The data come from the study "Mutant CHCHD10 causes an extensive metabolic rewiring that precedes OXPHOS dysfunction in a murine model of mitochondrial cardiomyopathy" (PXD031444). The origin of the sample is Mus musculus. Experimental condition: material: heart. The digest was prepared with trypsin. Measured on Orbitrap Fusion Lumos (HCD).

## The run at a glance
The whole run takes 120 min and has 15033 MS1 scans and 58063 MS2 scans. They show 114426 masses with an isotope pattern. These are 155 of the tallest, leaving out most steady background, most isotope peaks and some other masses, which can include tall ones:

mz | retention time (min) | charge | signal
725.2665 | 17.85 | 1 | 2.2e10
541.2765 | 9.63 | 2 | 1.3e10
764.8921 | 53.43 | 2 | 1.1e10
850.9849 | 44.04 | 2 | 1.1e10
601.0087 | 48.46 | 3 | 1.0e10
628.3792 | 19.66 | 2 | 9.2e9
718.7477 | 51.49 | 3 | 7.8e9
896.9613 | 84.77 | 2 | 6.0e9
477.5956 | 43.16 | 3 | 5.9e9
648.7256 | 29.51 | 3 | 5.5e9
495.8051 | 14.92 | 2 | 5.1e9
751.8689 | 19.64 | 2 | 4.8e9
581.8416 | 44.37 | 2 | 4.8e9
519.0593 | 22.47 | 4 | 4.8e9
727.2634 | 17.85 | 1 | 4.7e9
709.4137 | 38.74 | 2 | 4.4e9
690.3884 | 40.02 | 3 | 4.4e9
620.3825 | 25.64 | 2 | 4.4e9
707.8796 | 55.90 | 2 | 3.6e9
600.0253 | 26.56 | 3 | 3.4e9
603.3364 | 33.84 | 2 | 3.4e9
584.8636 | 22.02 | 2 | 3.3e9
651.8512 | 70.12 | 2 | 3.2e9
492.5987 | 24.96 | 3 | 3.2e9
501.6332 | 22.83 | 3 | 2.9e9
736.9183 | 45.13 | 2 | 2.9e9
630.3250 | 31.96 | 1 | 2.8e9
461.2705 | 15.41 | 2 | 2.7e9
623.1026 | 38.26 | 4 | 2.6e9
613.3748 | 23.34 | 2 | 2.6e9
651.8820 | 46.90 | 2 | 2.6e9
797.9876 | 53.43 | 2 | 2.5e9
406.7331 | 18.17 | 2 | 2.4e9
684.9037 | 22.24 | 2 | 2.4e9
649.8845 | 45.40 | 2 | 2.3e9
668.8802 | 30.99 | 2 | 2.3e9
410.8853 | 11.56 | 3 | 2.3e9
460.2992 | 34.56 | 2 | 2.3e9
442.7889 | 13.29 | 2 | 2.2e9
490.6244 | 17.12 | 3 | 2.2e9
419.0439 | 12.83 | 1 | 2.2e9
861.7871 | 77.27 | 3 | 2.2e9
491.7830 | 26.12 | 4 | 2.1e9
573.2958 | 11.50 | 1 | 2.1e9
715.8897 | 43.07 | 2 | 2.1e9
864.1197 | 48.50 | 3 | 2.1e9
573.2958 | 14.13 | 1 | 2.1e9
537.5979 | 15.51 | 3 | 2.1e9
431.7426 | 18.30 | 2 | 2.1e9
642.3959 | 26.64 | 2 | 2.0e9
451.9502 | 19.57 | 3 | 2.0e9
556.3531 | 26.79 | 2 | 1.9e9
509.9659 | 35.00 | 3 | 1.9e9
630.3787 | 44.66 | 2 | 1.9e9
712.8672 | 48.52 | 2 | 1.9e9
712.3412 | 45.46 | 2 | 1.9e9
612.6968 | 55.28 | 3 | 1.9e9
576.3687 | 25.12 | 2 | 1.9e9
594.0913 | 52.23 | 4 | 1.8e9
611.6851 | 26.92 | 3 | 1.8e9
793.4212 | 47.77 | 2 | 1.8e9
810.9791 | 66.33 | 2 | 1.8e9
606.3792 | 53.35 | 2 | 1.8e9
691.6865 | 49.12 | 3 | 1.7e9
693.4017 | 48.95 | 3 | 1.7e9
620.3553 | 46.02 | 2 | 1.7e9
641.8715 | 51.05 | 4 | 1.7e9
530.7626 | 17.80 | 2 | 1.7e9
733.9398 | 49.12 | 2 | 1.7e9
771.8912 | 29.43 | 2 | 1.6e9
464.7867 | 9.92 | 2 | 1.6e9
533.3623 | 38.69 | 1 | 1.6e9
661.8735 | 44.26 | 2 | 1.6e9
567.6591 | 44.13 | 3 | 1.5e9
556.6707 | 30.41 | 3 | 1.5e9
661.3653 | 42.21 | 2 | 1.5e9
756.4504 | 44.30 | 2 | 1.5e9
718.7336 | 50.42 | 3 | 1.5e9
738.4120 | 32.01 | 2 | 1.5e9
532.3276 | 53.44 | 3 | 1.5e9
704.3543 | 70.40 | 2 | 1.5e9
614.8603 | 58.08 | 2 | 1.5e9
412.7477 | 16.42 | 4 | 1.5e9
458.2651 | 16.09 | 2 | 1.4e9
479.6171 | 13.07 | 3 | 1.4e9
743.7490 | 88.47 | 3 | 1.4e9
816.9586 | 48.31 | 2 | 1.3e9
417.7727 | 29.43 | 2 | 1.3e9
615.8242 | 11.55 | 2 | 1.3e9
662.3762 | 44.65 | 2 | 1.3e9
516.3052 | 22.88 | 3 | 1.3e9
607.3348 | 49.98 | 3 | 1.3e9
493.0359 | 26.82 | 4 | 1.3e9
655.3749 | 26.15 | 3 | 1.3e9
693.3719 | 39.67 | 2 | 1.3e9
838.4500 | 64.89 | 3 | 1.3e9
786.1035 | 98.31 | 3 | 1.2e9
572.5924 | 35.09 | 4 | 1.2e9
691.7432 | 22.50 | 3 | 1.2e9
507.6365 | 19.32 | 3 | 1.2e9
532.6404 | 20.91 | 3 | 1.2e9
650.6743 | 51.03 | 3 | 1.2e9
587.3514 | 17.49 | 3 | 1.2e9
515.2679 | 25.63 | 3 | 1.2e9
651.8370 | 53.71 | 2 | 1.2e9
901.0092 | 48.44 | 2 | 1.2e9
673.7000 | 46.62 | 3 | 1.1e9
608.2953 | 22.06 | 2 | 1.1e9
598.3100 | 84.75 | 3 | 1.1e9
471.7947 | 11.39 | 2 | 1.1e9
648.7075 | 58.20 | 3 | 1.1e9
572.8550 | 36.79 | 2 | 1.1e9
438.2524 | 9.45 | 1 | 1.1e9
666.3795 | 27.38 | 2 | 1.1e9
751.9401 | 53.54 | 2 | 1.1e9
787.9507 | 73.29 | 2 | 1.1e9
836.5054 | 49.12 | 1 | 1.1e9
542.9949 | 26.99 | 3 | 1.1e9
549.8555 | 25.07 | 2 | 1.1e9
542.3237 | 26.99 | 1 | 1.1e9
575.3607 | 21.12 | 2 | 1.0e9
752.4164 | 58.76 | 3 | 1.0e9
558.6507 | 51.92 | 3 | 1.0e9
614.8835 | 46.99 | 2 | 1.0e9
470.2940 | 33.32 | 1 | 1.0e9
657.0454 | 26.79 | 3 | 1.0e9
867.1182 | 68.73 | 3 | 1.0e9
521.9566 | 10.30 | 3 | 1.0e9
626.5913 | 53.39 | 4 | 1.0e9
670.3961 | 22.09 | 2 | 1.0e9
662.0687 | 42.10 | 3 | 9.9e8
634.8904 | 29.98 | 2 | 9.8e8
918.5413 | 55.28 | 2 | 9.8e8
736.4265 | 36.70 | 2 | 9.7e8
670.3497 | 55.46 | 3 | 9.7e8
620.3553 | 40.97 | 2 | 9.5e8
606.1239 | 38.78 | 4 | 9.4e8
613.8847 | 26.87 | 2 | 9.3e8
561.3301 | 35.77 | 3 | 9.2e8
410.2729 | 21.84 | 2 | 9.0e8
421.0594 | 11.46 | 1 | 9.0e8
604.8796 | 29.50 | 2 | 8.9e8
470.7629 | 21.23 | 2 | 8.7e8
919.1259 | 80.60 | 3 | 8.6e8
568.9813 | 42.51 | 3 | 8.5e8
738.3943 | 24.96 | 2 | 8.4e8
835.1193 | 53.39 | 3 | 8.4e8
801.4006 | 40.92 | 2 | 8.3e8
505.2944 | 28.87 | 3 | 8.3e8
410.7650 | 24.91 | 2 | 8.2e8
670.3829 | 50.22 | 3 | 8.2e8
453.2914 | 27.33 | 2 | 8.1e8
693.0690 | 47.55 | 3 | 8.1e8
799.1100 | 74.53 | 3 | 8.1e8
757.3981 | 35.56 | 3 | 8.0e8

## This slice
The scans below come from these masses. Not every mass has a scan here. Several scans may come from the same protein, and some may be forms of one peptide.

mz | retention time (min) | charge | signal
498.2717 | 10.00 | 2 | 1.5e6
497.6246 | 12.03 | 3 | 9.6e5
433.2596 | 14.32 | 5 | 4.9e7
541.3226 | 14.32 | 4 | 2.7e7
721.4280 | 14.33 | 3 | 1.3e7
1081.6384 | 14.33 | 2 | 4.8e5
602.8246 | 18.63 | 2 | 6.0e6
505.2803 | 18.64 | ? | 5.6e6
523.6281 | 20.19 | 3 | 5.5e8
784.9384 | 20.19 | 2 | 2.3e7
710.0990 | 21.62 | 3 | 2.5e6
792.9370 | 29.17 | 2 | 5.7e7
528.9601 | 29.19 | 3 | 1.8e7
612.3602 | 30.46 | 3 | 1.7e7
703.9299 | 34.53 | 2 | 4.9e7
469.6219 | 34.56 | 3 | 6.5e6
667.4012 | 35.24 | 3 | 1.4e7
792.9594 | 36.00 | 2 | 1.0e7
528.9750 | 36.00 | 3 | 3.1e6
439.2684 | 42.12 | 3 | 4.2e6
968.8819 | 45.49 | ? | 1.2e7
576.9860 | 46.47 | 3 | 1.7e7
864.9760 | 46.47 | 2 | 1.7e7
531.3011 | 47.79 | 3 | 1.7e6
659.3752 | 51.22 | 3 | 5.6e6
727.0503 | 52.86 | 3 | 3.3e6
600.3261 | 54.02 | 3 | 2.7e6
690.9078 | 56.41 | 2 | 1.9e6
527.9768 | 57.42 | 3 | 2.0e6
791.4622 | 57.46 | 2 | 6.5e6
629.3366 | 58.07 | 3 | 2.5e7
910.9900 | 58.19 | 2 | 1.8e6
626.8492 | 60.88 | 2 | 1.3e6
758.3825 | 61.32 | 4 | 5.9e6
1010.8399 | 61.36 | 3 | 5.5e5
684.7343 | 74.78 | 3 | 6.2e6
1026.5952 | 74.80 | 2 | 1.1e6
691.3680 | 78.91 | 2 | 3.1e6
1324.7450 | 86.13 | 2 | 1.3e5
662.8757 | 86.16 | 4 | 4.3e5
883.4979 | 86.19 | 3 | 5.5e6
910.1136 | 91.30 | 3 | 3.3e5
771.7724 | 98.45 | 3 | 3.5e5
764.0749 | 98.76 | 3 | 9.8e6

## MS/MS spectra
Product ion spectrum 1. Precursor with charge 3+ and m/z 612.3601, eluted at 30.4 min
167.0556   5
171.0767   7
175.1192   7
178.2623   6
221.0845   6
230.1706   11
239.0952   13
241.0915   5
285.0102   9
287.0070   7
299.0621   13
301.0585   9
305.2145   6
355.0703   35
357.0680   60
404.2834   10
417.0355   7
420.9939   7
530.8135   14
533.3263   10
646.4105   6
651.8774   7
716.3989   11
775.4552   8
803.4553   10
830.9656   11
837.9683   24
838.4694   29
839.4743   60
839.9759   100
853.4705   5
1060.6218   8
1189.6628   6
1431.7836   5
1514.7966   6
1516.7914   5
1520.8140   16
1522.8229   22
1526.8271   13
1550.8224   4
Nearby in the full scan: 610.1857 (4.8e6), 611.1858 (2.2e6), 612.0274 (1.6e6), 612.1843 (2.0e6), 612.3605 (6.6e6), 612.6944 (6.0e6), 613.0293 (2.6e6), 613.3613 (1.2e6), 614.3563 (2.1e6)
Proposed sequence: [TMTpro]-VELEGGQGPGK[TMTpro]R (confidence 0.90)
Annotated peaks: 175.1192: y1, 1060.6218: y8, 530.8135: y8(2+), 1189.6628: y9, 651.8774: y10(2+), 1431.7836: y11, 716.3989: y11(2+), 404.2834: b1, 533.3263: b2, 646.4105: b3, 775.4552: b4, 305.2145: cleaved tag

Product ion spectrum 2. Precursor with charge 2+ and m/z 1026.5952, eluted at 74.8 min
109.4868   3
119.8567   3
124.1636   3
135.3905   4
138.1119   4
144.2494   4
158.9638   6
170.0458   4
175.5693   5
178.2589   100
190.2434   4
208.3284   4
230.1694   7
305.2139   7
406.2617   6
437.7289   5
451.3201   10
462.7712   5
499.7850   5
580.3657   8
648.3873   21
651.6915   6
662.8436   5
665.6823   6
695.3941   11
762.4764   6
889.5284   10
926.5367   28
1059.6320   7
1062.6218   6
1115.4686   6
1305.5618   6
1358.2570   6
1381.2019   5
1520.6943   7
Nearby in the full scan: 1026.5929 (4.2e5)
Proposed sequence: [TMTpro]-TIEIQAVNALDEK[TMTpro] (confidence 0.99)
Annotated peaks: 451.3201: y1, 580.3657: y2, 695.3941: y3, 406.2617: b1, 648.3873: b3, 889.5284: b5, 1059.6320: b7, 305.2139: cleaved tag

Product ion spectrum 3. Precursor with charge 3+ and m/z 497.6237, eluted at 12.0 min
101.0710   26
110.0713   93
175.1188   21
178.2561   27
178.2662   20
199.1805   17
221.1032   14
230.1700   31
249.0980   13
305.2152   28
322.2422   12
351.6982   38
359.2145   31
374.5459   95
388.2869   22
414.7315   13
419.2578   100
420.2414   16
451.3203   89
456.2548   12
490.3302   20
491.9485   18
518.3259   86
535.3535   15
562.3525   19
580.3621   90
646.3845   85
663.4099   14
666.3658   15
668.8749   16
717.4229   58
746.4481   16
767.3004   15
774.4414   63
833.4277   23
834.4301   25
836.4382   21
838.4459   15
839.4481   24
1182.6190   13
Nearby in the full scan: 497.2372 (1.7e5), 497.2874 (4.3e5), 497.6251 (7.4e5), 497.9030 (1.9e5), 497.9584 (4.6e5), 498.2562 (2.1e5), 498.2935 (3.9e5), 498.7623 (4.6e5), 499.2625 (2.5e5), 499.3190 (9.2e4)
Proposed sequence: [TMTpro]-NVQQHEK[TMTpro] (confidence 0.99)
Annotated peaks: 451.3203: y1, 580.3621: y2, 717.4229: y3, 359.2145: y3(2+), 419.2578: b1, 518.3259: b2, 646.3845: b3, 774.4414: b4, 456.2548: b5(2+), 562.3525: y2-H2O, 414.7315: y4-NH3(2+), 490.3302: a2, 746.4481: a4, 491.9485: precursor-NH3(3+), 101.0710: imm. Q, 110.0713: imm. H, 305.2152: cleaved tag

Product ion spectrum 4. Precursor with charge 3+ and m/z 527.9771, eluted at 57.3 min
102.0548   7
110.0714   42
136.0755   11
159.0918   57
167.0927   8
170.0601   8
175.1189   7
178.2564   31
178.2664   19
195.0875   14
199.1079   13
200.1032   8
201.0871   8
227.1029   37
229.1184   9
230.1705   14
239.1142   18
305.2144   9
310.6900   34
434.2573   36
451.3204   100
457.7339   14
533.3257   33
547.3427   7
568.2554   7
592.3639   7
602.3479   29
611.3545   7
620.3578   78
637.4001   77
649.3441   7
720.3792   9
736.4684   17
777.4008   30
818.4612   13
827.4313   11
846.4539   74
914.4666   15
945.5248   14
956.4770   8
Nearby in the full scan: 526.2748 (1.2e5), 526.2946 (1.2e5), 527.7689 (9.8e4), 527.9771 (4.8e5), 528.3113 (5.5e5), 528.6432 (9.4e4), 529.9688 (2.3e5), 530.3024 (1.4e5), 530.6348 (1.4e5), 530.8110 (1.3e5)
Proposed sequence: [TMTpro]-EVSPEVWK[TMTpro] (confidence 0.99)
Annotated peaks: 451.3204: y1, 637.4001: y2, 736.4684: y3, 434.2573: b1, 533.3257: b2, 620.3578: b3, 846.4539: b5, 945.5248: b6, 310.6900: y2-NH3(2+), 602.3479: b3-H2O, 592.3639: a3, 818.4612: a5, 199.1079: int(PE-CO), 227.1029: int(PE), 229.1184: int(EV), 102.0548: imm. E, 159.0918: imm. W, 305.2144: cleaved tag

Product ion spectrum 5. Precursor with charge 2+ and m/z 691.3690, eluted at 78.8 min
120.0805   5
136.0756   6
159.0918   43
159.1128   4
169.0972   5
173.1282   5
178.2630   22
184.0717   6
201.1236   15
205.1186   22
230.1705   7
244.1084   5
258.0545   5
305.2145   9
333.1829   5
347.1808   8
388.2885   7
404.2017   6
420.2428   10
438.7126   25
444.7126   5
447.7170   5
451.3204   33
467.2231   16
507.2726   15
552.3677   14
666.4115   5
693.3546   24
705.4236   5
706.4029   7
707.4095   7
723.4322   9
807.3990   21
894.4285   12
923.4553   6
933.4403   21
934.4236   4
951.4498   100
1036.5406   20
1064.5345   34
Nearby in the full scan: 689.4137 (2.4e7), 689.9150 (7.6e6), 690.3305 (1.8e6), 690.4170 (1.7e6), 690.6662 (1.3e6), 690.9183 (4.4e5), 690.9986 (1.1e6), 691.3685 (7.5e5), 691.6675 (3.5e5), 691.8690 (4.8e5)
Proposed sequence: [TMTpro]-DSWNSGIISV (confidence 0.99)
Annotated peaks: 205.1186: y2, 420.2428: b1, 507.2726: b2, 693.3546: b3, 807.3990: b4, 894.4285: b5, 951.4498: b6, 1064.5345: b7, 933.4403: b6-H2O, 934.4236: b6-NH3, 923.4553: a6, 1036.5406: a7, 173.1282: int(IS-CO), 201.1236: int(IS), 159.0918: imm. W, 305.2145: cleaved tag

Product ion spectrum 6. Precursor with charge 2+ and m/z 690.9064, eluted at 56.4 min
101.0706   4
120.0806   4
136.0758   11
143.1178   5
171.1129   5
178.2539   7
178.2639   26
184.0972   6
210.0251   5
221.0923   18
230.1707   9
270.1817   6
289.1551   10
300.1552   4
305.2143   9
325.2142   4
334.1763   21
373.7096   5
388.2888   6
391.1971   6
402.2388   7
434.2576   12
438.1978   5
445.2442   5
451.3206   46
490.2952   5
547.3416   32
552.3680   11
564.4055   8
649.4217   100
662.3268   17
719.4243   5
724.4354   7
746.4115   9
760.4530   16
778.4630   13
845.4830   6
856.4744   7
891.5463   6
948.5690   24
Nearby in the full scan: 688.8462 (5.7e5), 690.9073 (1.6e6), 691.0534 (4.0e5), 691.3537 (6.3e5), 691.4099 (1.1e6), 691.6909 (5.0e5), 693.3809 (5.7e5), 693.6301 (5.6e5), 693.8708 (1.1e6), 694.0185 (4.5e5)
Proposed sequence: YGLVGLEPTK[TMTpro] (confidence 0.99)
Annotated peaks: 451.3206: y1, 552.3680: y2, 649.4217: y3, 778.4630: y4, 891.5463: y5, 948.5690: y6, 221.0923: b2, 334.1763: b3, 760.4530: y4-H2O, 143.1178: int(GL-CO), 171.1129: int(GL), 270.1817: int(GLV), 300.1552: int(GLE), 136.0758: imm. Y, 305.2143: cleaved tag

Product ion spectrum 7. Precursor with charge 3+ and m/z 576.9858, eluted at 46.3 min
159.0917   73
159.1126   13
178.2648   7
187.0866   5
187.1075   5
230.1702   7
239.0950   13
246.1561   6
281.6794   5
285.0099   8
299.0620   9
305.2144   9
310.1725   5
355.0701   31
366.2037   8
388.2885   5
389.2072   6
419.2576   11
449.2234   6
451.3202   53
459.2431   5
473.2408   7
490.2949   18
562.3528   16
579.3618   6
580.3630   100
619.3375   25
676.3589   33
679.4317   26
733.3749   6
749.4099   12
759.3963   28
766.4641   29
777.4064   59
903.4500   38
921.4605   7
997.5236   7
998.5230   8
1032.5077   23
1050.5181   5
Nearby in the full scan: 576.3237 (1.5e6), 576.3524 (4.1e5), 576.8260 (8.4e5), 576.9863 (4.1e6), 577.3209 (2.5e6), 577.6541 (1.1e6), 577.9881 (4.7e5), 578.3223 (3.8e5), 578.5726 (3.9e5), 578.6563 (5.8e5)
Proposed sequence: [TMTpro]-NAEGTWSVEK[TMTpro] (confidence 0.99)
Annotated peaks: 451.3202: y1, 580.3630: y2, 679.4317: y3, 766.4641: y4, 419.2576: b1, 490.2949: b2, 619.3375: b3, 676.3589: b4, 777.4064: b5, 1050.5181: b7, 562.3528: y2-H2O, 281.6794: y2-H2O(2+), 759.3963: b5-H2O, 1032.5077: b7-H2O, 749.4099: a5, 159.1126: int(SV-CO), 187.1075: int(SV), 159.0917: imm. W, 305.2144: cleaved tag

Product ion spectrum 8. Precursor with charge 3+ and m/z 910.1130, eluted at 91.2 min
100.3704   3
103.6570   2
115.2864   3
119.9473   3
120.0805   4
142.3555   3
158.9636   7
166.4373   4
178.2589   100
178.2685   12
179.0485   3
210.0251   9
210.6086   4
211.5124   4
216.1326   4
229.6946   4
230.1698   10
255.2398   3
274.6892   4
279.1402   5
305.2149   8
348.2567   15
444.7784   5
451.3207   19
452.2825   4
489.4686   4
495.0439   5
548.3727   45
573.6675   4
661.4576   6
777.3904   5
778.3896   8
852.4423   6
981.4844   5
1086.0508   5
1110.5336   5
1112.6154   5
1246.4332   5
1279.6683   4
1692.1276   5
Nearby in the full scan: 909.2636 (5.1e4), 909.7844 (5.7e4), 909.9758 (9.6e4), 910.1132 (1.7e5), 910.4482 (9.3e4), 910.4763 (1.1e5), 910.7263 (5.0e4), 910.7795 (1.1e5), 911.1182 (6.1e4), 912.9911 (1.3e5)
Proposed sequence: unassigned

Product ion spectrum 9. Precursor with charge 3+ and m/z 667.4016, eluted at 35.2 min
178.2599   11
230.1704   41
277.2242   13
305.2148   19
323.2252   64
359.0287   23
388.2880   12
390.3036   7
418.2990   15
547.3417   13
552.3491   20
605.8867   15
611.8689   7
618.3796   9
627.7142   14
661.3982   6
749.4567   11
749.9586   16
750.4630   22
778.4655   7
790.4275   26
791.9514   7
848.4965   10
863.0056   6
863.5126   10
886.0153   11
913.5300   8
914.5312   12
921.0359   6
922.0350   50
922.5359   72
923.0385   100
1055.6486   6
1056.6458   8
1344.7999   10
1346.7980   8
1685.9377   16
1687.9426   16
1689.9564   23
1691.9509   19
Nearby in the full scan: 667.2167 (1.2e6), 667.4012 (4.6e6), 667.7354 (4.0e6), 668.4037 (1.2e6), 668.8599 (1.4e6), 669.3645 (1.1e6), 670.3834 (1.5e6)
Proposed sequence: [TMTpro]-LEAGDK[TMTpro]K[TMTpro]PET (confidence 0.85); or anything else (confidence 0.15)
Annotated peaks: 778.4655: y4, 605.8867: y5(2+), 791.9514: y9(2+), 418.2990: b1, 547.3417: b2, 618.3796: b3, 790.4275: b5, 611.8689: b6(2+), 390.3036: a1, 661.3982: precursor-H2O(3+), 305.2148: cleaved tag

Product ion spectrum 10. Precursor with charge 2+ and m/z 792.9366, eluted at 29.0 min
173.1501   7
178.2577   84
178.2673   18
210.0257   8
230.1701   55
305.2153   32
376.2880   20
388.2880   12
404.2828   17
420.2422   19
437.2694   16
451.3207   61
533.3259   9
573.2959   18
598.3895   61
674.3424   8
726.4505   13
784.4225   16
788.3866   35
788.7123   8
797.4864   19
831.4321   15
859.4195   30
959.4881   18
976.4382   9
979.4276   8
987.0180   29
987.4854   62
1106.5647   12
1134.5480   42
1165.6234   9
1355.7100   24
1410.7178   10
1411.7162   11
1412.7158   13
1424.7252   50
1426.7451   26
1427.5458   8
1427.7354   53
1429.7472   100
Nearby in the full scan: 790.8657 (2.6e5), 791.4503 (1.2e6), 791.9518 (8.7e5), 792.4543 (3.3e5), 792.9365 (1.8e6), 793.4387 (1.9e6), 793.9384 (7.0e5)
Proposed sequence: [TMTpro]-DH[Oxidation]TNAQFK[TMTpro] (confidence 0.90)
Annotated peaks: 451.3207: y1, 598.3895: y2, 726.4505: y3, 797.4864: y4, 1165.6234: y7, 420.2422: b1, 573.2959: b2, 674.3424: b3, 788.3866: b4, 859.4195: b5, 987.4854: b6, 1134.5480: b7, 831.4321: a5, 959.4881: a6, 784.4225: precursor-NH3(2+), 305.2153: cleaved tag

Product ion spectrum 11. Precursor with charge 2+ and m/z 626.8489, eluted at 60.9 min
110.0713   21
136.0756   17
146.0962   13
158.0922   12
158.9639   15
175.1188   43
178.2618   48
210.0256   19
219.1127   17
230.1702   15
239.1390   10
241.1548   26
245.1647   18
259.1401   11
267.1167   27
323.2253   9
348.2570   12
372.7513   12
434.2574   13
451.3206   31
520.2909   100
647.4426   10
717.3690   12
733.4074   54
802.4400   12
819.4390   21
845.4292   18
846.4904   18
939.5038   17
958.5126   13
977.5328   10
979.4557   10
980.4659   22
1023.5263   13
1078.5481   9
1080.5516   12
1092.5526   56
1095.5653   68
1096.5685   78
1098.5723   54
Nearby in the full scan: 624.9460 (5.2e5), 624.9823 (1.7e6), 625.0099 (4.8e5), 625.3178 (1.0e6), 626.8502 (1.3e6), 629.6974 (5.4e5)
Proposed sequence: [TMTpro]-ELADLMTR (confidence 0.95)
Annotated peaks: 175.1188: y1, 520.2909: y4, 819.4390: y7, 434.2574: b1, 733.4074: b4, 846.4904: b5, 977.5328: b6, 158.0922: y1-NH3, 259.1401: y2-NH3

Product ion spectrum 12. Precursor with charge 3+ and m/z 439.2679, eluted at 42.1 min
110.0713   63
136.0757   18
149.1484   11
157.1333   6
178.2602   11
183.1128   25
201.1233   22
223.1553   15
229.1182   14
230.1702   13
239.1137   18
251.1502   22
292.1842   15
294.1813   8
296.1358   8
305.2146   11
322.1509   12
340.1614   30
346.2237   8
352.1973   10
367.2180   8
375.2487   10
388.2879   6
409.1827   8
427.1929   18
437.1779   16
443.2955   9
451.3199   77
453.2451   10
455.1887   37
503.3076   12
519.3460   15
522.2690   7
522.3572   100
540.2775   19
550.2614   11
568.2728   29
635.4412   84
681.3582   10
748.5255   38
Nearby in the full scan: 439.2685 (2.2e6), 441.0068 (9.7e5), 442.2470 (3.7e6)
Proposed sequence: LDTTHLLAK[TMTpro] (confidence 0.99)
Annotated peaks: 451.3199: y1, 522.3572: y2, 635.4412: y3, 748.5255: y4, 443.2955: y5(2+), 229.1182: b2, 568.2728: b5, 681.3582: b6, 550.2614: b5-H2O, 201.1233: a2, 540.2775: a5, 223.1553: int(HL-CO), 239.1137: int(TH), 251.1502: int(HL), 322.1509: int(TTH-H2O), 340.1614: int(TTH), 352.1973: int(THL), 453.2451: int(TTHL), 455.1887: int(DTTH), 110.0713: imm. H, 305.2146: cleaved tag

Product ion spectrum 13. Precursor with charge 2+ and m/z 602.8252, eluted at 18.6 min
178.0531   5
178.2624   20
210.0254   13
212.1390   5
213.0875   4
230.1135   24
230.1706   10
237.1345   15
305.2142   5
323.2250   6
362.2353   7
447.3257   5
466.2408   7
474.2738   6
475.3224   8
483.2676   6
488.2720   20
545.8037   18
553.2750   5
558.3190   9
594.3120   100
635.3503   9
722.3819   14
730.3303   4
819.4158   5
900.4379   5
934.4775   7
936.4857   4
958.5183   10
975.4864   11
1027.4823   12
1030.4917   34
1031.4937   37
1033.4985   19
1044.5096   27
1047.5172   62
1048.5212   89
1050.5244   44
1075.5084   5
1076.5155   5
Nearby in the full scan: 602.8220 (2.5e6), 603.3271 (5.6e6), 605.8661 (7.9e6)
Proposed sequence: [TMTpro]-GIC[Carbamidomethyl]SPRPN (confidence 0.98)
Annotated peaks: 230.1135: y2, 483.2676: y4, 730.3303: y6, 362.2353: b1, 475.3224: b2, 635.3503: b3, 722.3819: b4, 488.2720: b6(2+), 213.0875: y2-NH3, 466.2408: y4-NH3, 553.2750: y5-NH3, 958.5183: b6-NH3, 447.3257: a2, 594.3120: precursor-NH3(2+), 305.2142: cleaved tag

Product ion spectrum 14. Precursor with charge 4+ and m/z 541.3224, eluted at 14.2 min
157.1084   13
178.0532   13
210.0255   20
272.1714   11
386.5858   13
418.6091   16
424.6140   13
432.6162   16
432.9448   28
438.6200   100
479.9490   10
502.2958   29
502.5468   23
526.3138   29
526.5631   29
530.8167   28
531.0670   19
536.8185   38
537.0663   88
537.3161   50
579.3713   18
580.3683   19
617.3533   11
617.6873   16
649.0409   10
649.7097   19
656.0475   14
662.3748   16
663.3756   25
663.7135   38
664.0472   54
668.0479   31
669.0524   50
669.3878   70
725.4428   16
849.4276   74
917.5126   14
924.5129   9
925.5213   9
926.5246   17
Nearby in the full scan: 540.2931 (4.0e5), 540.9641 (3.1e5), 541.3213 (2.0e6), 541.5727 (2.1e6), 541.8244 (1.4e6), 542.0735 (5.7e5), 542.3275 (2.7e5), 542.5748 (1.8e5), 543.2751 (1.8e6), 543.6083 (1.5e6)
Proposed sequence: [TMTpro]-ESAAADK[TMTpro]RPTVRPR (confidence 0.90)
Annotated peaks: 272.1714: y2, 725.4428: y6, 438.6200: y8(3+), 849.4276: b6, 479.9490: b8(3+), 157.1084: y1-H2O, 536.8185: precursor-H2O(4+), 537.0663: precursor-NH3(4+), 537.3161: precursor-NH3(4+) iso1

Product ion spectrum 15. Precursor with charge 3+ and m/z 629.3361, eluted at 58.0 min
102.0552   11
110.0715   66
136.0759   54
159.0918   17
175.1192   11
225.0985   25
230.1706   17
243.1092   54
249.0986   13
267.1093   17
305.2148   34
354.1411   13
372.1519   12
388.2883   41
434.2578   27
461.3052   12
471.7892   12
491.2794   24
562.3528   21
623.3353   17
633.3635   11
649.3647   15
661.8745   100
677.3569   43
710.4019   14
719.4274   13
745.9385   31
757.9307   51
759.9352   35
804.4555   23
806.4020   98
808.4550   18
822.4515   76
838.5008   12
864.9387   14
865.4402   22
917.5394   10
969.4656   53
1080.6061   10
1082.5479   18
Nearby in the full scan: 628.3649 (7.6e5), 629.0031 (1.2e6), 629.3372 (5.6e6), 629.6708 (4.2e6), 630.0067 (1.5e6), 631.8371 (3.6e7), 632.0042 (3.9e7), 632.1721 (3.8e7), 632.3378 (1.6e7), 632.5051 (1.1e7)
Proposed sequence: [TMTpro]-EGWEYLK[TMTpro]EHS (confidence 0.99)
Annotated peaks: 243.1092: y2, 372.1519: y3, 804.4555: y4, 917.5394: y5, 1080.6061: y6, 434.2578: b1, 491.2794: b2, 677.3569: b3, 806.4020: b4, 969.4656: b5, 1082.5479: b6, 757.9307: b7(2+), 822.4515: b8(2+), 225.0985: y2-H2O, 354.1411: y3-H2O, 649.3647: a3, 623.3353: precursor-H2O(3+), 249.0986: int(EH-H2O), 267.1093: int(EH), 562.3528: int(K[TMTpro]E), 838.5008: int(EYLK[TMTpro]), 102.0552: imm. E, 110.0715: imm. H, 136.0759: imm. Y, 159.0918: imm. W, 305.2148: cleaved tag

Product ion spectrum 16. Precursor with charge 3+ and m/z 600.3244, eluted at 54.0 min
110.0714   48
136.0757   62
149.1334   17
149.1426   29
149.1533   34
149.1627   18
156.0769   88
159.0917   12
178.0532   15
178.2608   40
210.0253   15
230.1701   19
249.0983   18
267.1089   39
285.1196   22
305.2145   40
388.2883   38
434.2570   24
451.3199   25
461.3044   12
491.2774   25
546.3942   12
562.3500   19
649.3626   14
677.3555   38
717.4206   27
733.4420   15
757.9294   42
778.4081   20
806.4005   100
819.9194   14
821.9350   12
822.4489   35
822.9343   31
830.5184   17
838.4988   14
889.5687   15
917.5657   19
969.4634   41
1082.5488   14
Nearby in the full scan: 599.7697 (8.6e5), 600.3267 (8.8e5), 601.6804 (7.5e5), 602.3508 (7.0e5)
Relative to scan 15, this peptide measures about 87.04 Da lighter. Recurring here: scan 15's b1, b2, b3, b4, b5, b6, b7(2+) and b8(2+). Moved by the same mass: scan 15's y2 to 156.0769 (y1 here), y3 to 285.1196 (y2 here), y4 to 717.4206 (y3 here).
Proposed sequence: [TMTpro]-EGWEYLK[TMTpro]EH (confidence 0.99)
Annotated peaks: 156.0769: y1, 285.1196: y2, 717.4206: y3, 434.2570: b1, 491.2774: b2, 677.3555: b3, 806.4005: b4, 969.4634: b5, 1082.5488: b6, 757.9294: b7(2+), 822.4489: b8(2+), 267.1089: y2-H2O, 649.3626: a3, 778.4081: a4, 546.3942: int(LK[TMTpro]), 562.3500: int(K[TMTpro]E), 838.4988: int(EYLK[TMTpro]), 110.0714: imm. H, 136.0757: imm. Y, 159.0917: imm. W, 305.2145: cleaved tag

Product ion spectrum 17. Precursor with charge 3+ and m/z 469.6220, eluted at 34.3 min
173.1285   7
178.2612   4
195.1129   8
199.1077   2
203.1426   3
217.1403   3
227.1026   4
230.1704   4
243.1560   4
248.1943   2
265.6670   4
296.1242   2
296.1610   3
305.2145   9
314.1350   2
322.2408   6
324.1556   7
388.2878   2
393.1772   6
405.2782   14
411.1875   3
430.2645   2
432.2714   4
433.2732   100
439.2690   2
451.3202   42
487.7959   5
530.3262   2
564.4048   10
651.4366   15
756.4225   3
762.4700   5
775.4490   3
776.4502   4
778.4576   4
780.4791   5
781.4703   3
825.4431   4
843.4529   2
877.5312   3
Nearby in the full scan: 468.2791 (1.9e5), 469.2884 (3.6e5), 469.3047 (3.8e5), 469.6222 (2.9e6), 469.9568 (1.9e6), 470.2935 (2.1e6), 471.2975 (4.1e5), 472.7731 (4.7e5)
Proposed sequence: [TMTpro]-QPPESLK[TMTpro] (confidence 0.99)
Annotated peaks: 451.3202: y1, 564.4048: y2, 651.4366: y3, 780.4791: y4, 877.5312: y5, 439.2690: y5(2+), 487.7959: y6(2+), 433.2732: b1, 530.3262: b2, 756.4225: b4, 843.4529: b5, 762.4700: y4-H2O, 430.2645: y5-H2O(2+), 825.4431: b5-H2O, 405.2782: a1, 195.1129: int(PP), 199.1077: int(PE-CO), 227.1026: int(PE), 296.1242: int(PES-H2O), 314.1350: int(PES), 324.1556: int(PPE), 411.1875: int(PPES), 305.2145: cleaved tag

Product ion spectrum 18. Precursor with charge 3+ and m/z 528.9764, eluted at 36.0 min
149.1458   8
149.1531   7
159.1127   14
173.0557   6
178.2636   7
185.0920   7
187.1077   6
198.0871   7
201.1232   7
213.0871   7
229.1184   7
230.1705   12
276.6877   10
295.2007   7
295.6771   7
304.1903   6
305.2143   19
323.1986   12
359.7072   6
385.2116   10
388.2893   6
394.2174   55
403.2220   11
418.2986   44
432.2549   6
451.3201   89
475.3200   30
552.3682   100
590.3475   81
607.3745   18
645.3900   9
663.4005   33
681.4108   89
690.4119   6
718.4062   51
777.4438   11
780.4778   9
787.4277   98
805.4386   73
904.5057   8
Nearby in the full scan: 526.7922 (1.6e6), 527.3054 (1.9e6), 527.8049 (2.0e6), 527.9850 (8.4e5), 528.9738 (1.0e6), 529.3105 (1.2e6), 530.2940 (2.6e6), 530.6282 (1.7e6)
Proposed sequence: [TMTpro]-LGDQSVETK[TMTpro] (confidence 0.99)
Annotated peaks: 451.3201: y1, 552.3682: y2, 276.6877: y2(2+), 681.4108: y3, 780.4778: y4, 418.2986: b1, 475.3200: b2, 590.3475: b3, 718.4062: b4, 805.4386: b5, 904.5057: b6, 663.4005: y3-H2O, 787.4277: b5-H2O, 690.4119: a4, 777.4438: a5, 159.1127: int(SV-CO), 173.0557: int(GD), 187.1077: int(SV), 201.1232: int(VE-CO), 229.1184: int(VE), 305.2143: cleaved tag

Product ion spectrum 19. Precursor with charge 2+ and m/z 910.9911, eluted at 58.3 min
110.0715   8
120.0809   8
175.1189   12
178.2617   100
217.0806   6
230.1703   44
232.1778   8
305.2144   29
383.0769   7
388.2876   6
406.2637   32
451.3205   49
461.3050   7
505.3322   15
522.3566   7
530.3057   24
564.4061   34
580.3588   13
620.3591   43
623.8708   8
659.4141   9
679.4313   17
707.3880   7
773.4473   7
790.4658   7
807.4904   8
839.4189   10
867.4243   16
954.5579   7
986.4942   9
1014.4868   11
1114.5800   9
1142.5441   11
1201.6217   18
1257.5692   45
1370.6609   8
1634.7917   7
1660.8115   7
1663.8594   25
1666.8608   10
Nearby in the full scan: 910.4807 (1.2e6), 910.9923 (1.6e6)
Proposed sequence: [TMTpro]-TVDSC[Carbamidomethyl]FQDLK[TMTpro] (confidence 0.99)
Annotated peaks: 451.3205: y1, 564.4061: y2, 679.4313: y3, 807.4904: y4, 954.5579: y5, 1114.5800: y6, 1201.6217: y7, 406.2637: b1, 505.3322: b2, 620.3591: b3, 707.3880: b4, 867.4243: b5, 1014.4868: b6, 1142.5441: b7, 1257.5692: b8, 1370.6609: b9, 790.4658: y4-NH3, 986.4942: a6, 120.0809: imm. F, 305.2144: cleaved tag

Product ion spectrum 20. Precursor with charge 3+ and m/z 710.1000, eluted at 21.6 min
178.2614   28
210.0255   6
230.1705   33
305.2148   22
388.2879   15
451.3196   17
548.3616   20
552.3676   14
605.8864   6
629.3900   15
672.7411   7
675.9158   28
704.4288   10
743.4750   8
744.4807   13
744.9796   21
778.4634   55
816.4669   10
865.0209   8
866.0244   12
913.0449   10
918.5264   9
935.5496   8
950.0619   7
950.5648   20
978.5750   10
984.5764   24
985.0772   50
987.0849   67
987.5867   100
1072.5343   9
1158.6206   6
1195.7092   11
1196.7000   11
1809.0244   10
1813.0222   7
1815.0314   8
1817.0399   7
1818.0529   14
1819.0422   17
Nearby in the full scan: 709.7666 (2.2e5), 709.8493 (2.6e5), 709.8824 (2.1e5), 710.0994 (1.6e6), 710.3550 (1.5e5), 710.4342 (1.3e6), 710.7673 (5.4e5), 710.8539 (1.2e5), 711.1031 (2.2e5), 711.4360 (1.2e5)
Proposed sequence: LEAGDK[TMTpro]K[TMTpro]PETK[TMTpro] (confidence 0.75); or anything else (confidence 0.25)
Annotated peaks: 451.3196: y1, 552.3676: y2, 778.4634: y4, 605.8864: y5(2+), 629.3900: y9(3+), 918.5264: b6, 675.9158: b7(2+), 704.4288: precursor-NH3(3+), 305.2148: cleaved tag

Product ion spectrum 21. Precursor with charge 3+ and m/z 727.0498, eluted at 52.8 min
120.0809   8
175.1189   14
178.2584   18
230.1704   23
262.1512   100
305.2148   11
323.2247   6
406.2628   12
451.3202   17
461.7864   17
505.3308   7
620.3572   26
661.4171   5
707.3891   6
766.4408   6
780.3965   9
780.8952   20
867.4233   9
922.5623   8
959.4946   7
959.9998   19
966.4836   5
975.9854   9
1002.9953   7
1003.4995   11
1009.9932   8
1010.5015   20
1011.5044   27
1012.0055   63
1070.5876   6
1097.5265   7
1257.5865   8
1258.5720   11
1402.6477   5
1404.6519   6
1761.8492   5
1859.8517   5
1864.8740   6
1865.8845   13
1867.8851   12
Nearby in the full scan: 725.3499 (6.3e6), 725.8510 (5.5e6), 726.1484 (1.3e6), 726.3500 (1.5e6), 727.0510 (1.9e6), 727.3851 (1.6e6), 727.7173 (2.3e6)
Relative to scan 19, the neutral mass is about 358.16 Da heavier. Recurring here: that scan's b1, b2, b3, b4 and b5. Moved by the same mass: scan 19's y2 to 922.5623 (y5 here).
Proposed sequence: [TMTpro]-TVDSC[Carbamidomethyl]FQDLK[TMTpro]DSR (confidence 0.99)
Annotated peaks: 175.1189: y1, 262.1512: y2, 922.5623: y5, 461.7864: y5(2+), 780.3965: y10(2+), 406.2628: b1, 505.3308: b2, 620.3572: b3, 707.3891: b4, 867.4233: b5, 959.4946: b11(2+), 661.4171: int(DLK[TMTpro]), 120.0809: imm. F, 305.2148: cleaved tag

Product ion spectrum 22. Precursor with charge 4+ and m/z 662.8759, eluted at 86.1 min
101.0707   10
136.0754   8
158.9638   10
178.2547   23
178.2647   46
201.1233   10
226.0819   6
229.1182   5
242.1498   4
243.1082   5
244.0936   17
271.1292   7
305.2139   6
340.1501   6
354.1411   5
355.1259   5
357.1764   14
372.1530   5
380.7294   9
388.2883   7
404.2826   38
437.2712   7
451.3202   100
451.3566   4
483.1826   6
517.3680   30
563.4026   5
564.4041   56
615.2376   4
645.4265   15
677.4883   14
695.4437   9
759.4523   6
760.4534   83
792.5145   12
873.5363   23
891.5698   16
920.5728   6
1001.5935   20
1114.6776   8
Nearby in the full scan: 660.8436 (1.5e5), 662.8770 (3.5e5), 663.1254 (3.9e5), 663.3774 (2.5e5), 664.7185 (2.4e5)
Proposed sequence: [TMTpro]-VLQDLQLDQENQQDLLK[TMTpro] (confidence 0.99)
Annotated peaks: 451.3202: y1, 564.4041: y2, 677.4883: y3, 792.5145: y4, 920.5728: y5, 404.2826: b1, 517.3680: b2, 645.4265: b3, 760.4534: b4, 873.5363: b5, 1001.5935: b6, 1114.6776: b7, 201.1233: int(DL-CO), 229.1182: int(DL), 242.1498: int(LQ), 243.1082: int(NQ), 244.0936: int(QD), 354.1411: int(QEN-H2O), 357.1764: int(LQD), 372.1530: int(QEN), 101.0707: imm. Q, 305.2139: cleaved tag

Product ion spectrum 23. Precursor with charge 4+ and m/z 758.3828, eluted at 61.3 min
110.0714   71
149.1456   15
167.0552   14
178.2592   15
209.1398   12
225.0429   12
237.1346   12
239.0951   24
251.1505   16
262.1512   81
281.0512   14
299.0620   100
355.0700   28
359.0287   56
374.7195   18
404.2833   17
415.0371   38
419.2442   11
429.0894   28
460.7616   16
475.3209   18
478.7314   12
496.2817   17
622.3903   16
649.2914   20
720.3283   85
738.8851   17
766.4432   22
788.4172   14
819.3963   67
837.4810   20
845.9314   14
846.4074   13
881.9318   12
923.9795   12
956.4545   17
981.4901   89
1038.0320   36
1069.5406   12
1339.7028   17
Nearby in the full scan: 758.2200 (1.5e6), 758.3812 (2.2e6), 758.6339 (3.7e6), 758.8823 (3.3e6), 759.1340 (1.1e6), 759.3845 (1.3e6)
Proposed sequence: [TMTpro]-VAFSGATAC[Carbamidomethyl]VAHVDGVDLHVANTGDSR (confidence 0.99)
Annotated peaks: 262.1512: y2, 649.2914: y6, 720.3283: y7, 819.3963: y8, 956.4545: y9, 478.7314: y9(2+), 1069.5406: y10, 846.4074: y16(2+), 881.9318: y17(2+), 404.2833: b1, 475.3209: b2, 622.3903: b3, 766.4432: b5, 837.4810: b6, 1339.7028: b11, 738.8851: b12(2+), 788.4172: b13(2+), 845.9314: b14(2+), 923.9795: b16(2+), 981.4901: b17(2+), 1038.0320: b18(2+), 209.1398: int(HV-CO), 237.1346: int(HV), 251.1505: int(LH), 110.0714: imm. H

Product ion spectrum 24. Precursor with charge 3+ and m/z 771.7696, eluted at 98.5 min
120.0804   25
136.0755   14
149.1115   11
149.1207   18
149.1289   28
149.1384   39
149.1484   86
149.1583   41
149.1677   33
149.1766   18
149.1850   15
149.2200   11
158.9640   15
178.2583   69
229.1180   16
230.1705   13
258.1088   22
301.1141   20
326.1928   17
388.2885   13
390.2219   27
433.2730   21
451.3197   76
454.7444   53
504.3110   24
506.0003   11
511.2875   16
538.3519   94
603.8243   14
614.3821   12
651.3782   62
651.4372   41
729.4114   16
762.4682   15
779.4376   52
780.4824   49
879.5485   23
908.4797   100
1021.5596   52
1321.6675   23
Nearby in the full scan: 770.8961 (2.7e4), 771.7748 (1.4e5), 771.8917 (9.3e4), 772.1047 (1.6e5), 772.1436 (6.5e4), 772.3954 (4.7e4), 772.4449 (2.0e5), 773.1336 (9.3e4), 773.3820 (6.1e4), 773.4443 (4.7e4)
Proposed sequence: [TMTpro]-QAFQELQGDLVELSK[TMTpro] (confidence 0.99)
Annotated peaks: 451.3197: y1, 538.3519: y2, 651.4372: y3, 780.4824: y4, 879.5485: y5, 433.2730: b1, 504.3110: b2, 651.3782: b3, 779.4376: b4, 908.4797: b5, 1021.5596: b6, 1321.6675: b9, 762.4682: y4-H2O, 229.1180: int(DL), 258.1088: int(QE), 301.1141: int(QGD), 120.0804: imm. F

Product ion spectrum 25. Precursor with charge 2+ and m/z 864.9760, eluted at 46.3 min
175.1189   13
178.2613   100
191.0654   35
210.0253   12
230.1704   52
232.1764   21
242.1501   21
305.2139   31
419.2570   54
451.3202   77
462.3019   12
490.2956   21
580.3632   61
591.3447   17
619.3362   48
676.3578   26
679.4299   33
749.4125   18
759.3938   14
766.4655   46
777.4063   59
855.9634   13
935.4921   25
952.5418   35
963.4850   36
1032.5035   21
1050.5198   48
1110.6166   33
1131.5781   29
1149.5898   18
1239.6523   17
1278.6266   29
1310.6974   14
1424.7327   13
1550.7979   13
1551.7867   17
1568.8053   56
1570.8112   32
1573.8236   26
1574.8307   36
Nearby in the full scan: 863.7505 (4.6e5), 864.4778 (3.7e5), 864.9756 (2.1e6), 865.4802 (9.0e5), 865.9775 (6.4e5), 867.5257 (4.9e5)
The same neutral mass as scan 7, in a different charge state and at about the same time. Recurring here: that scan's b3, b4, b5, b7, y1, y2, y3 and y4.
Proposed sequence: [TMTpro]-NAEGTWSVEK[TMTpro] (confidence 0.99)
Annotated peaks: 451.3202: y1, 580.3632: y2, 679.4299: y3, 766.4655: y4, 952.5418: y5, 1110.6166: y7, 1239.6523: y8, 1310.6974: y9, 419.2570: b1, 490.2956: b2, 619.3362: b3, 676.3578: b4, 777.4063: b5, 963.4850: b6, 1050.5198: b7, 1149.5898: b8, 1278.6266: b9, 759.3938: b5-H2O, 1032.5035: b7-H2O, 1131.5781: b8-H2O, 462.3019: a2, 591.3447: a3, 749.4125: a5, 935.4921: a6, 855.9634: precursor-H2O(2+), 305.2139: cleaved tag

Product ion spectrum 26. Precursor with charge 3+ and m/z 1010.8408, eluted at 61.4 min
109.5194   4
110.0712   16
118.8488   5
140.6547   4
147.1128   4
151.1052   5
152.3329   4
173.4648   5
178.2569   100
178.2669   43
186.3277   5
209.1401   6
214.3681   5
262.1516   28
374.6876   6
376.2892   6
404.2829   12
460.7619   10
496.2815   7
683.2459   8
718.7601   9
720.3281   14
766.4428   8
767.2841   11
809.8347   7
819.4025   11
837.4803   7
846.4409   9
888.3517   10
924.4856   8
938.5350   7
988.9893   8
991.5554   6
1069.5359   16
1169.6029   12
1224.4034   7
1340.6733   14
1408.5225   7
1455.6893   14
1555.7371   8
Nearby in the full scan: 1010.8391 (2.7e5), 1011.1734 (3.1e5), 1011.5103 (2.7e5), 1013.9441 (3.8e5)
The same neutral mass as scan 23, at another charge and at about the same time. Recurring here: that scan's b1, b5, b6, y2, y7, y8 and y10.
Proposed sequence: [TMTpro]-VAFSGATAC[Carbamidomethyl]VAHVDGVDLHVANTGDSR (confidence 0.90)
Annotated peaks: 262.1516: y2, 720.3281: y7, 819.4025: y8, 1069.5359: y10, 1340.6733: y13, 1455.6893: y14, 404.2829: b1, 766.4428: b5, 837.4803: b6, 938.5350: b7, 1169.6029: b9, 991.5554: b8-H2O, 376.2892: a1, 110.0712: imm. H

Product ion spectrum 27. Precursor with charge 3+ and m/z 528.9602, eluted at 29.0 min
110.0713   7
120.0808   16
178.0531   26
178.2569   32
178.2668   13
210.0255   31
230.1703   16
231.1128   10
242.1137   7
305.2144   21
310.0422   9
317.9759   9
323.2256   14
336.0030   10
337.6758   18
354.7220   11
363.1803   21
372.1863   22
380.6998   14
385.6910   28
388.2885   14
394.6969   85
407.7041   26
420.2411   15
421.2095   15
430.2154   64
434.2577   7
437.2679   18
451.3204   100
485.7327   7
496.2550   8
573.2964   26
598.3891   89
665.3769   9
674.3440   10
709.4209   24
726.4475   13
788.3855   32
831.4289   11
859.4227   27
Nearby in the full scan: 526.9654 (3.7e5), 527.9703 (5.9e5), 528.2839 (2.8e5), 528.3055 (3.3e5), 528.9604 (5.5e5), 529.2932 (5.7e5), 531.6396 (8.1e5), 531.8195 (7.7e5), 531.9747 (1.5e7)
Same neutral mass as scan 10, at another charge and at about the same time. The peaks in common include that scan's b1, b2, b3, b4, b5, y1, y2 and y3.
Proposed sequence: [TMTpro]-DH[Oxidation]TNAQFK[TMTpro] (confidence 0.90)
Annotated peaks: 451.3204: y1, 598.3891: y2, 726.4475: y3, 420.2411: b1, 573.2964: b2, 674.3440: b3, 337.6758: b3(2+), 788.3855: b4, 394.6969: b4(2+), 859.4227: b5, 430.2154: b5(2+), 709.4209: y3-NH3, 385.6910: b4-H2O(2+), 421.2095: b5-H2O(2+), 485.7327: b6-NH3(2+), 831.4289: a5, 110.0713: imm. H, 120.0808: imm. F, 305.2144: cleaved tag

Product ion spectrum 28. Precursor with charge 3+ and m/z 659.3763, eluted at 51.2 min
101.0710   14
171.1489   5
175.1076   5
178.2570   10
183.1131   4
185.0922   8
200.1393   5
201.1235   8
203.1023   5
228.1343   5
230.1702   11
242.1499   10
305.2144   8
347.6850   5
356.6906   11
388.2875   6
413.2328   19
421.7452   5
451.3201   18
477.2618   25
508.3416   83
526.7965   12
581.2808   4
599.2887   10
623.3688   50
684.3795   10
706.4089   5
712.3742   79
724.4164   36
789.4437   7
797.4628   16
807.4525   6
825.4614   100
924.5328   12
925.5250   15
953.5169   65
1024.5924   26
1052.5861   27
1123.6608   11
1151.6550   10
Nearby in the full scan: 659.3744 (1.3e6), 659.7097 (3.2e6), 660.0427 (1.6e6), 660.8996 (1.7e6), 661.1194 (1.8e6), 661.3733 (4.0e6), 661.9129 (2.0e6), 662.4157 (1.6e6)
Proposed sequence: RPNSGSLIQVVTTDGK[TMTpro] (confidence 0.99)
Annotated peaks: 451.3201: y1, 508.3416: y2, 623.3688: y3, 724.4164: y4, 924.5328: y6, 599.2887: b6, 712.3742: b7, 356.6906: b7(2+), 825.4614: b8, 413.2328: b8(2+), 953.5169: b9, 477.2618: b9(2+), 1052.5861: b10, 526.7965: b10(2+), 1151.6550: b11, 706.4089: y4-H2O, 581.2808: b6-H2O, 347.6850: b7-H2O(2+), 807.4525: b8-H2O, 684.3795: a7, 797.4628: a8, 925.5250: a9, 1024.5924: a10, 1123.6608: a11, 175.1076: int(TT-CO), 183.1131: int(SL-H2O), 185.0922: int(TT-H2O), 200.1393: int(QV-CO), 201.1235: int(SL), 203.1023: int(TT), 228.1343: int(QV), 242.1499: int(IQ), 101.0710: imm. Q, 305.2144: cleaved tag

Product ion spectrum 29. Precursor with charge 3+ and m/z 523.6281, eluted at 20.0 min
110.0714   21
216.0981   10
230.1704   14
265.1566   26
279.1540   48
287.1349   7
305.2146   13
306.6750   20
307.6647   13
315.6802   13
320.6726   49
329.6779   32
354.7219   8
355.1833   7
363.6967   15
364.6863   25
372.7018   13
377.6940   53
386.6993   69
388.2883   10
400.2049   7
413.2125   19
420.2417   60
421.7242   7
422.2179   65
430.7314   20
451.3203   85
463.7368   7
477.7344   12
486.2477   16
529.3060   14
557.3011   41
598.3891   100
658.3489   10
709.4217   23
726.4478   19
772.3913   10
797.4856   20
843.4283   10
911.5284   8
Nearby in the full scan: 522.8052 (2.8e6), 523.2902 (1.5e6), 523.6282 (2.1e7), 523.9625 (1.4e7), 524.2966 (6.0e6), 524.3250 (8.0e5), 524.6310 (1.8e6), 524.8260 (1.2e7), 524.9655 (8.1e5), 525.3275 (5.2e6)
Compared with scan 10, the neutral mass is about 16.00 Da lighter. The peaks in common include that scan's b1, y1, y2, y3 and y4. Shifted by that mass: scan 10's b2 to 557.3011, b3 to 658.3489, b4 to 772.3913, b5 to 843.4283.
Proposed sequence: [TMTpro]-DHTNAQFK[TMTpro] (confidence 0.99)
Annotated peaks: 451.3203: y1, 598.3891: y2, 726.4478: y3, 797.4856: y4, 911.5284: y5, 420.2417: b1, 557.3011: b2, 279.1540: b2(2+), 658.3489: b3, 329.6779: b3(2+), 772.3913: b4, 386.6993: b4(2+), 843.4283: b5, 422.2179: b5(2+), 486.2477: b6(2+), 709.4217: y3-NH3, 320.6726: b3-H2O(2+), 377.6940: b4-H2O(2+), 413.2125: b5-H2O(2+), 477.7344: b6-NH3(2+), 529.3060: a2, 216.0981: int(TN), 287.1349: int(TNA), 110.0714: imm. H, 305.2146: cleaved tag

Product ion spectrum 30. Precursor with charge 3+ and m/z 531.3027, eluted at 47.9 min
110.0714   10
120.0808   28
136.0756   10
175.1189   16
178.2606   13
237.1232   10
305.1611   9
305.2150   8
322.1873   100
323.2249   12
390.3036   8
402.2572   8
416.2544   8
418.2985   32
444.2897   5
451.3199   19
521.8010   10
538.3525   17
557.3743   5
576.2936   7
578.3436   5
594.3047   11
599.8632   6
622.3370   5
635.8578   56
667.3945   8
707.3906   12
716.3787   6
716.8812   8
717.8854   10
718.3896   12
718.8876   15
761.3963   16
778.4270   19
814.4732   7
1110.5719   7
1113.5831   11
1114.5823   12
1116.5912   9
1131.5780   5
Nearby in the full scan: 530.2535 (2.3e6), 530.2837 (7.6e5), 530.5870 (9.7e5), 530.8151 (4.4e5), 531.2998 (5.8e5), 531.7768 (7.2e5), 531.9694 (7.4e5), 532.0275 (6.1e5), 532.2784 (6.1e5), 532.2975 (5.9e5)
Proposed sequence: [TMTpro]-RLQEPNLDFR (confidence 0.99)
Annotated peaks: 175.1189: y1, 322.1873: y2, 761.3963: y6, 1131.5780: y9, 416.2544: b4(2+), 521.8010: b6(2+), 578.3436: b7(2+), 635.8578: b8(2+), 305.1611: y2-NH3, 557.3743: b2-NH3, 814.4732: b4-NH3, 120.0808: imm. F, 305.2150: cleaved tag

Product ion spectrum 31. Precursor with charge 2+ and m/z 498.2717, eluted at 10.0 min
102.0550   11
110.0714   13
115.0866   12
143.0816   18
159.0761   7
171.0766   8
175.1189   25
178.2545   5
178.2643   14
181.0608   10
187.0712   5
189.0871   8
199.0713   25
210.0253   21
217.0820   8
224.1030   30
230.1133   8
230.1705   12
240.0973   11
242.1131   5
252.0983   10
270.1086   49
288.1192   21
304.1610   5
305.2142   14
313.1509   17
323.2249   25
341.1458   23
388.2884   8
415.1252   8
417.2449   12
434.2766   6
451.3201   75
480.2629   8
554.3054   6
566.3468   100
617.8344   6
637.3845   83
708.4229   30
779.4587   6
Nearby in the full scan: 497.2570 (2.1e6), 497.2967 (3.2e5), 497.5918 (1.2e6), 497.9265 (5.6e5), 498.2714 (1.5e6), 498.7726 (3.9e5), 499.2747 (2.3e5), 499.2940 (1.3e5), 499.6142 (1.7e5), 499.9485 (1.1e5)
Proposed sequence: ESAAADK[TMTpro] (confidence 0.99)
Annotated peaks: 451.3201: y1, 566.3468: y2, 637.3845: y3, 708.4229: y4, 779.4587: y5, 217.0820: b2, 288.1192: b3, 199.0713: b2-H2O, 270.1086: b3-H2O, 341.1458: b4-H2O, 102.0550: a1, 189.0871: a2, 115.0866: int(AA-CO), 143.0816: int(AA), 159.0761: int(SA), 187.0712: int(AD), 230.1133: int(SAA), 305.2142: cleaved tag

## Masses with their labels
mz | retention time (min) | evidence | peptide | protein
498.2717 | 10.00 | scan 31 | ESAAADK[TMTpro] | Ndufs3
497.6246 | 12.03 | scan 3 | [TMTpro]-NVQQHEK[TMTpro] | Nup205
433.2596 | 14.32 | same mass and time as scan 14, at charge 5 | [TMTpro]-ESAAADK[TMTpro]RPTVRPR | Ndufs3
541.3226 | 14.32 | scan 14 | [TMTpro]-ESAAADK[TMTpro]RPTVRPR | Ndufs3
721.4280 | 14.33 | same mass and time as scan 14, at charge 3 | [TMTpro]-ESAAADK[TMTpro]RPTVRPR | Ndufs3
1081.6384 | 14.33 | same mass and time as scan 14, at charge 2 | [TMTpro]-ESAAADK[TMTpro]RPTVRPR | Ndufs3
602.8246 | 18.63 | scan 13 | [TMTpro]-GIC[Carbamidomethyl]SPRPN | Itga7
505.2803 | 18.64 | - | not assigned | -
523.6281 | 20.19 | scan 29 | [TMTpro]-DHTNAQFK[TMTpro] | Ndufs3
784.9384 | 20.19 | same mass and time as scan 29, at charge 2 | [TMTpro]-DHTNAQFK[TMTpro] | Ndufs3
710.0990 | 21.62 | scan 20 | LEAGDK[TMTpro]K[TMTpro]PETK[TMTpro] (uncertain) | Ndufs3, if the peptide is right
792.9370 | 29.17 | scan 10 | [TMTpro]-DH[Oxidation]TNAQFK[TMTpro] | Ndufs3
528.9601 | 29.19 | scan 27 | [TMTpro]-DH[Oxidation]TNAQFK[TMTpro] | Ndufs3
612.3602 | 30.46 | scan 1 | [TMTpro]-VELEGGQGPGK[TMTpro]R | Itga7
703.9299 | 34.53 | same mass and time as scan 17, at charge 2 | [TMTpro]-QPPESLK[TMTpro] | Ndufs3
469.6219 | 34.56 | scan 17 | [TMTpro]-QPPESLK[TMTpro] | Ndufs3
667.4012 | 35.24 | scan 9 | [TMTpro]-LEAGDK[TMTpro]K[TMTpro]PET | Ndufs3
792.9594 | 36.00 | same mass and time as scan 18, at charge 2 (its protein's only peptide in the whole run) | [TMTpro]-LGDQSVETK[TMTpro] | Maip1 (rests on one peptide)
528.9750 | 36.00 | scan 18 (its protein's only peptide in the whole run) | [TMTpro]-LGDQSVETK[TMTpro] | Maip1 (rests on one peptide)
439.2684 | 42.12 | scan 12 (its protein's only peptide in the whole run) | LDTTHLLAK[TMTpro] | Sdr39u1 (rests on one peptide)
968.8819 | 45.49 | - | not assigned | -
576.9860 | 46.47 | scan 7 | [TMTpro]-NAEGTWSVEK[TMTpro] | Selenbp1
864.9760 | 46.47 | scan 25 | [TMTpro]-NAEGTWSVEK[TMTpro] | Selenbp1
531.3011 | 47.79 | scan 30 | [TMTpro]-RLQEPNLDFR | Nup205
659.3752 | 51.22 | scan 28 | RPNSGSLIQVVTTDGK[TMTpro] | Qdpr
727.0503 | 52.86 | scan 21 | [TMTpro]-TVDSC[Carbamidomethyl]FQDLK[TMTpro]DSR | Lztfl1
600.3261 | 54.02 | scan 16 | [TMTpro]-EGWEYLK[TMTpro]EH | Micos13
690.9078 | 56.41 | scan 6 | YGLVGLEPTK[TMTpro] | Spryd4
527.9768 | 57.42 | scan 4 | [TMTpro]-EVSPEVWK[TMTpro] | Agk
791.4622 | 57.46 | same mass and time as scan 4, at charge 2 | [TMTpro]-EVSPEVWK[TMTpro] | Agk
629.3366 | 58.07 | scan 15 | [TMTpro]-EGWEYLK[TMTpro]EHS | Micos13
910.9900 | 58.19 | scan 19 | [TMTpro]-TVDSC[Carbamidomethyl]FQDLK[TMTpro] | Lztfl1
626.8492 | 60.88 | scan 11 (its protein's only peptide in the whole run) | [TMTpro]-ELADLMTR | Jak1 (rests on one peptide)
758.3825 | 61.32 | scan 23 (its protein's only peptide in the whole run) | [TMTpro]-VAFSGATAC[Carbamidomethyl]VAHVDGVDLHVANTGDSR | Pdp1 (rests on one peptide)
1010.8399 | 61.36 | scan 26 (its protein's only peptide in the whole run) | [TMTpro]-VAFSGATAC[Carbamidomethyl]VAHVDGVDLHVANTGDSR | Pdp1 (rests on one peptide)
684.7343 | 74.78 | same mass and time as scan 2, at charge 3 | [TMTpro]-TIEIQAVNALDEK[TMTpro] | Lztfl1
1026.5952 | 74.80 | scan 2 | [TMTpro]-TIEIQAVNALDEK[TMTpro] | Lztfl1
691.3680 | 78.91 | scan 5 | [TMTpro]-DSWNSGIISV | Micos13
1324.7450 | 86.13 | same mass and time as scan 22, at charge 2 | [TMTpro]-VLQDLQLDQENQQDLLK[TMTpro] | Lztfl1
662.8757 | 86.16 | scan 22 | [TMTpro]-VLQDLQLDQENQQDLLK[TMTpro] | Lztfl1
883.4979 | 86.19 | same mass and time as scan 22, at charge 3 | [TMTpro]-VLQDLQLDQENQQDLLK[TMTpro] | Lztfl1
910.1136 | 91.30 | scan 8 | not assigned | -
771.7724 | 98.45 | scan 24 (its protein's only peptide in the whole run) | [TMTpro]-QAFQELQGDLVELSK[TMTpro] | Pum3 (rests on one peptide)
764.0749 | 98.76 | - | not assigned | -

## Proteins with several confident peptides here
- Scans 1 and 13: 2 peptides of Integrin alpha-7 (Itga7, Q61738). These scans cover residues 925-944 of its 1179 residues.
- Scans 2, 19, 21 and 22: 4 peptides of Leucine zipper transcription factor-like protein 1 (Lztfl1, Q9JHQ5). These scans cover residues 31-43, 170-182 and 188-204 of its 299 residues.
- Scans 3 and 30: 2 peptides of MKIAA0225 protein (Nup205, Q6ZQG1). These scans cover residues 119-125 and 1995-2004 of its 2067 residues.
- Scans 5, 15 and 16: 3 peptides of MICOS complex subunit MIC13 (Micos13, Q8R404). These scans cover residues 83-92 and 109-118 of its 119 residues.
- Scans 9, 10, 14, 17, 27, 29 and 31: 5 peptides of NADH dehydrogenase [ubiquinone] iron-sulfur protein 3, mitochondrial (Ndufs3, Q9DCT2). These scans cover residues 36-49, 101-108 and 246-262 of its 263 residues. Scan 20 may belong here too.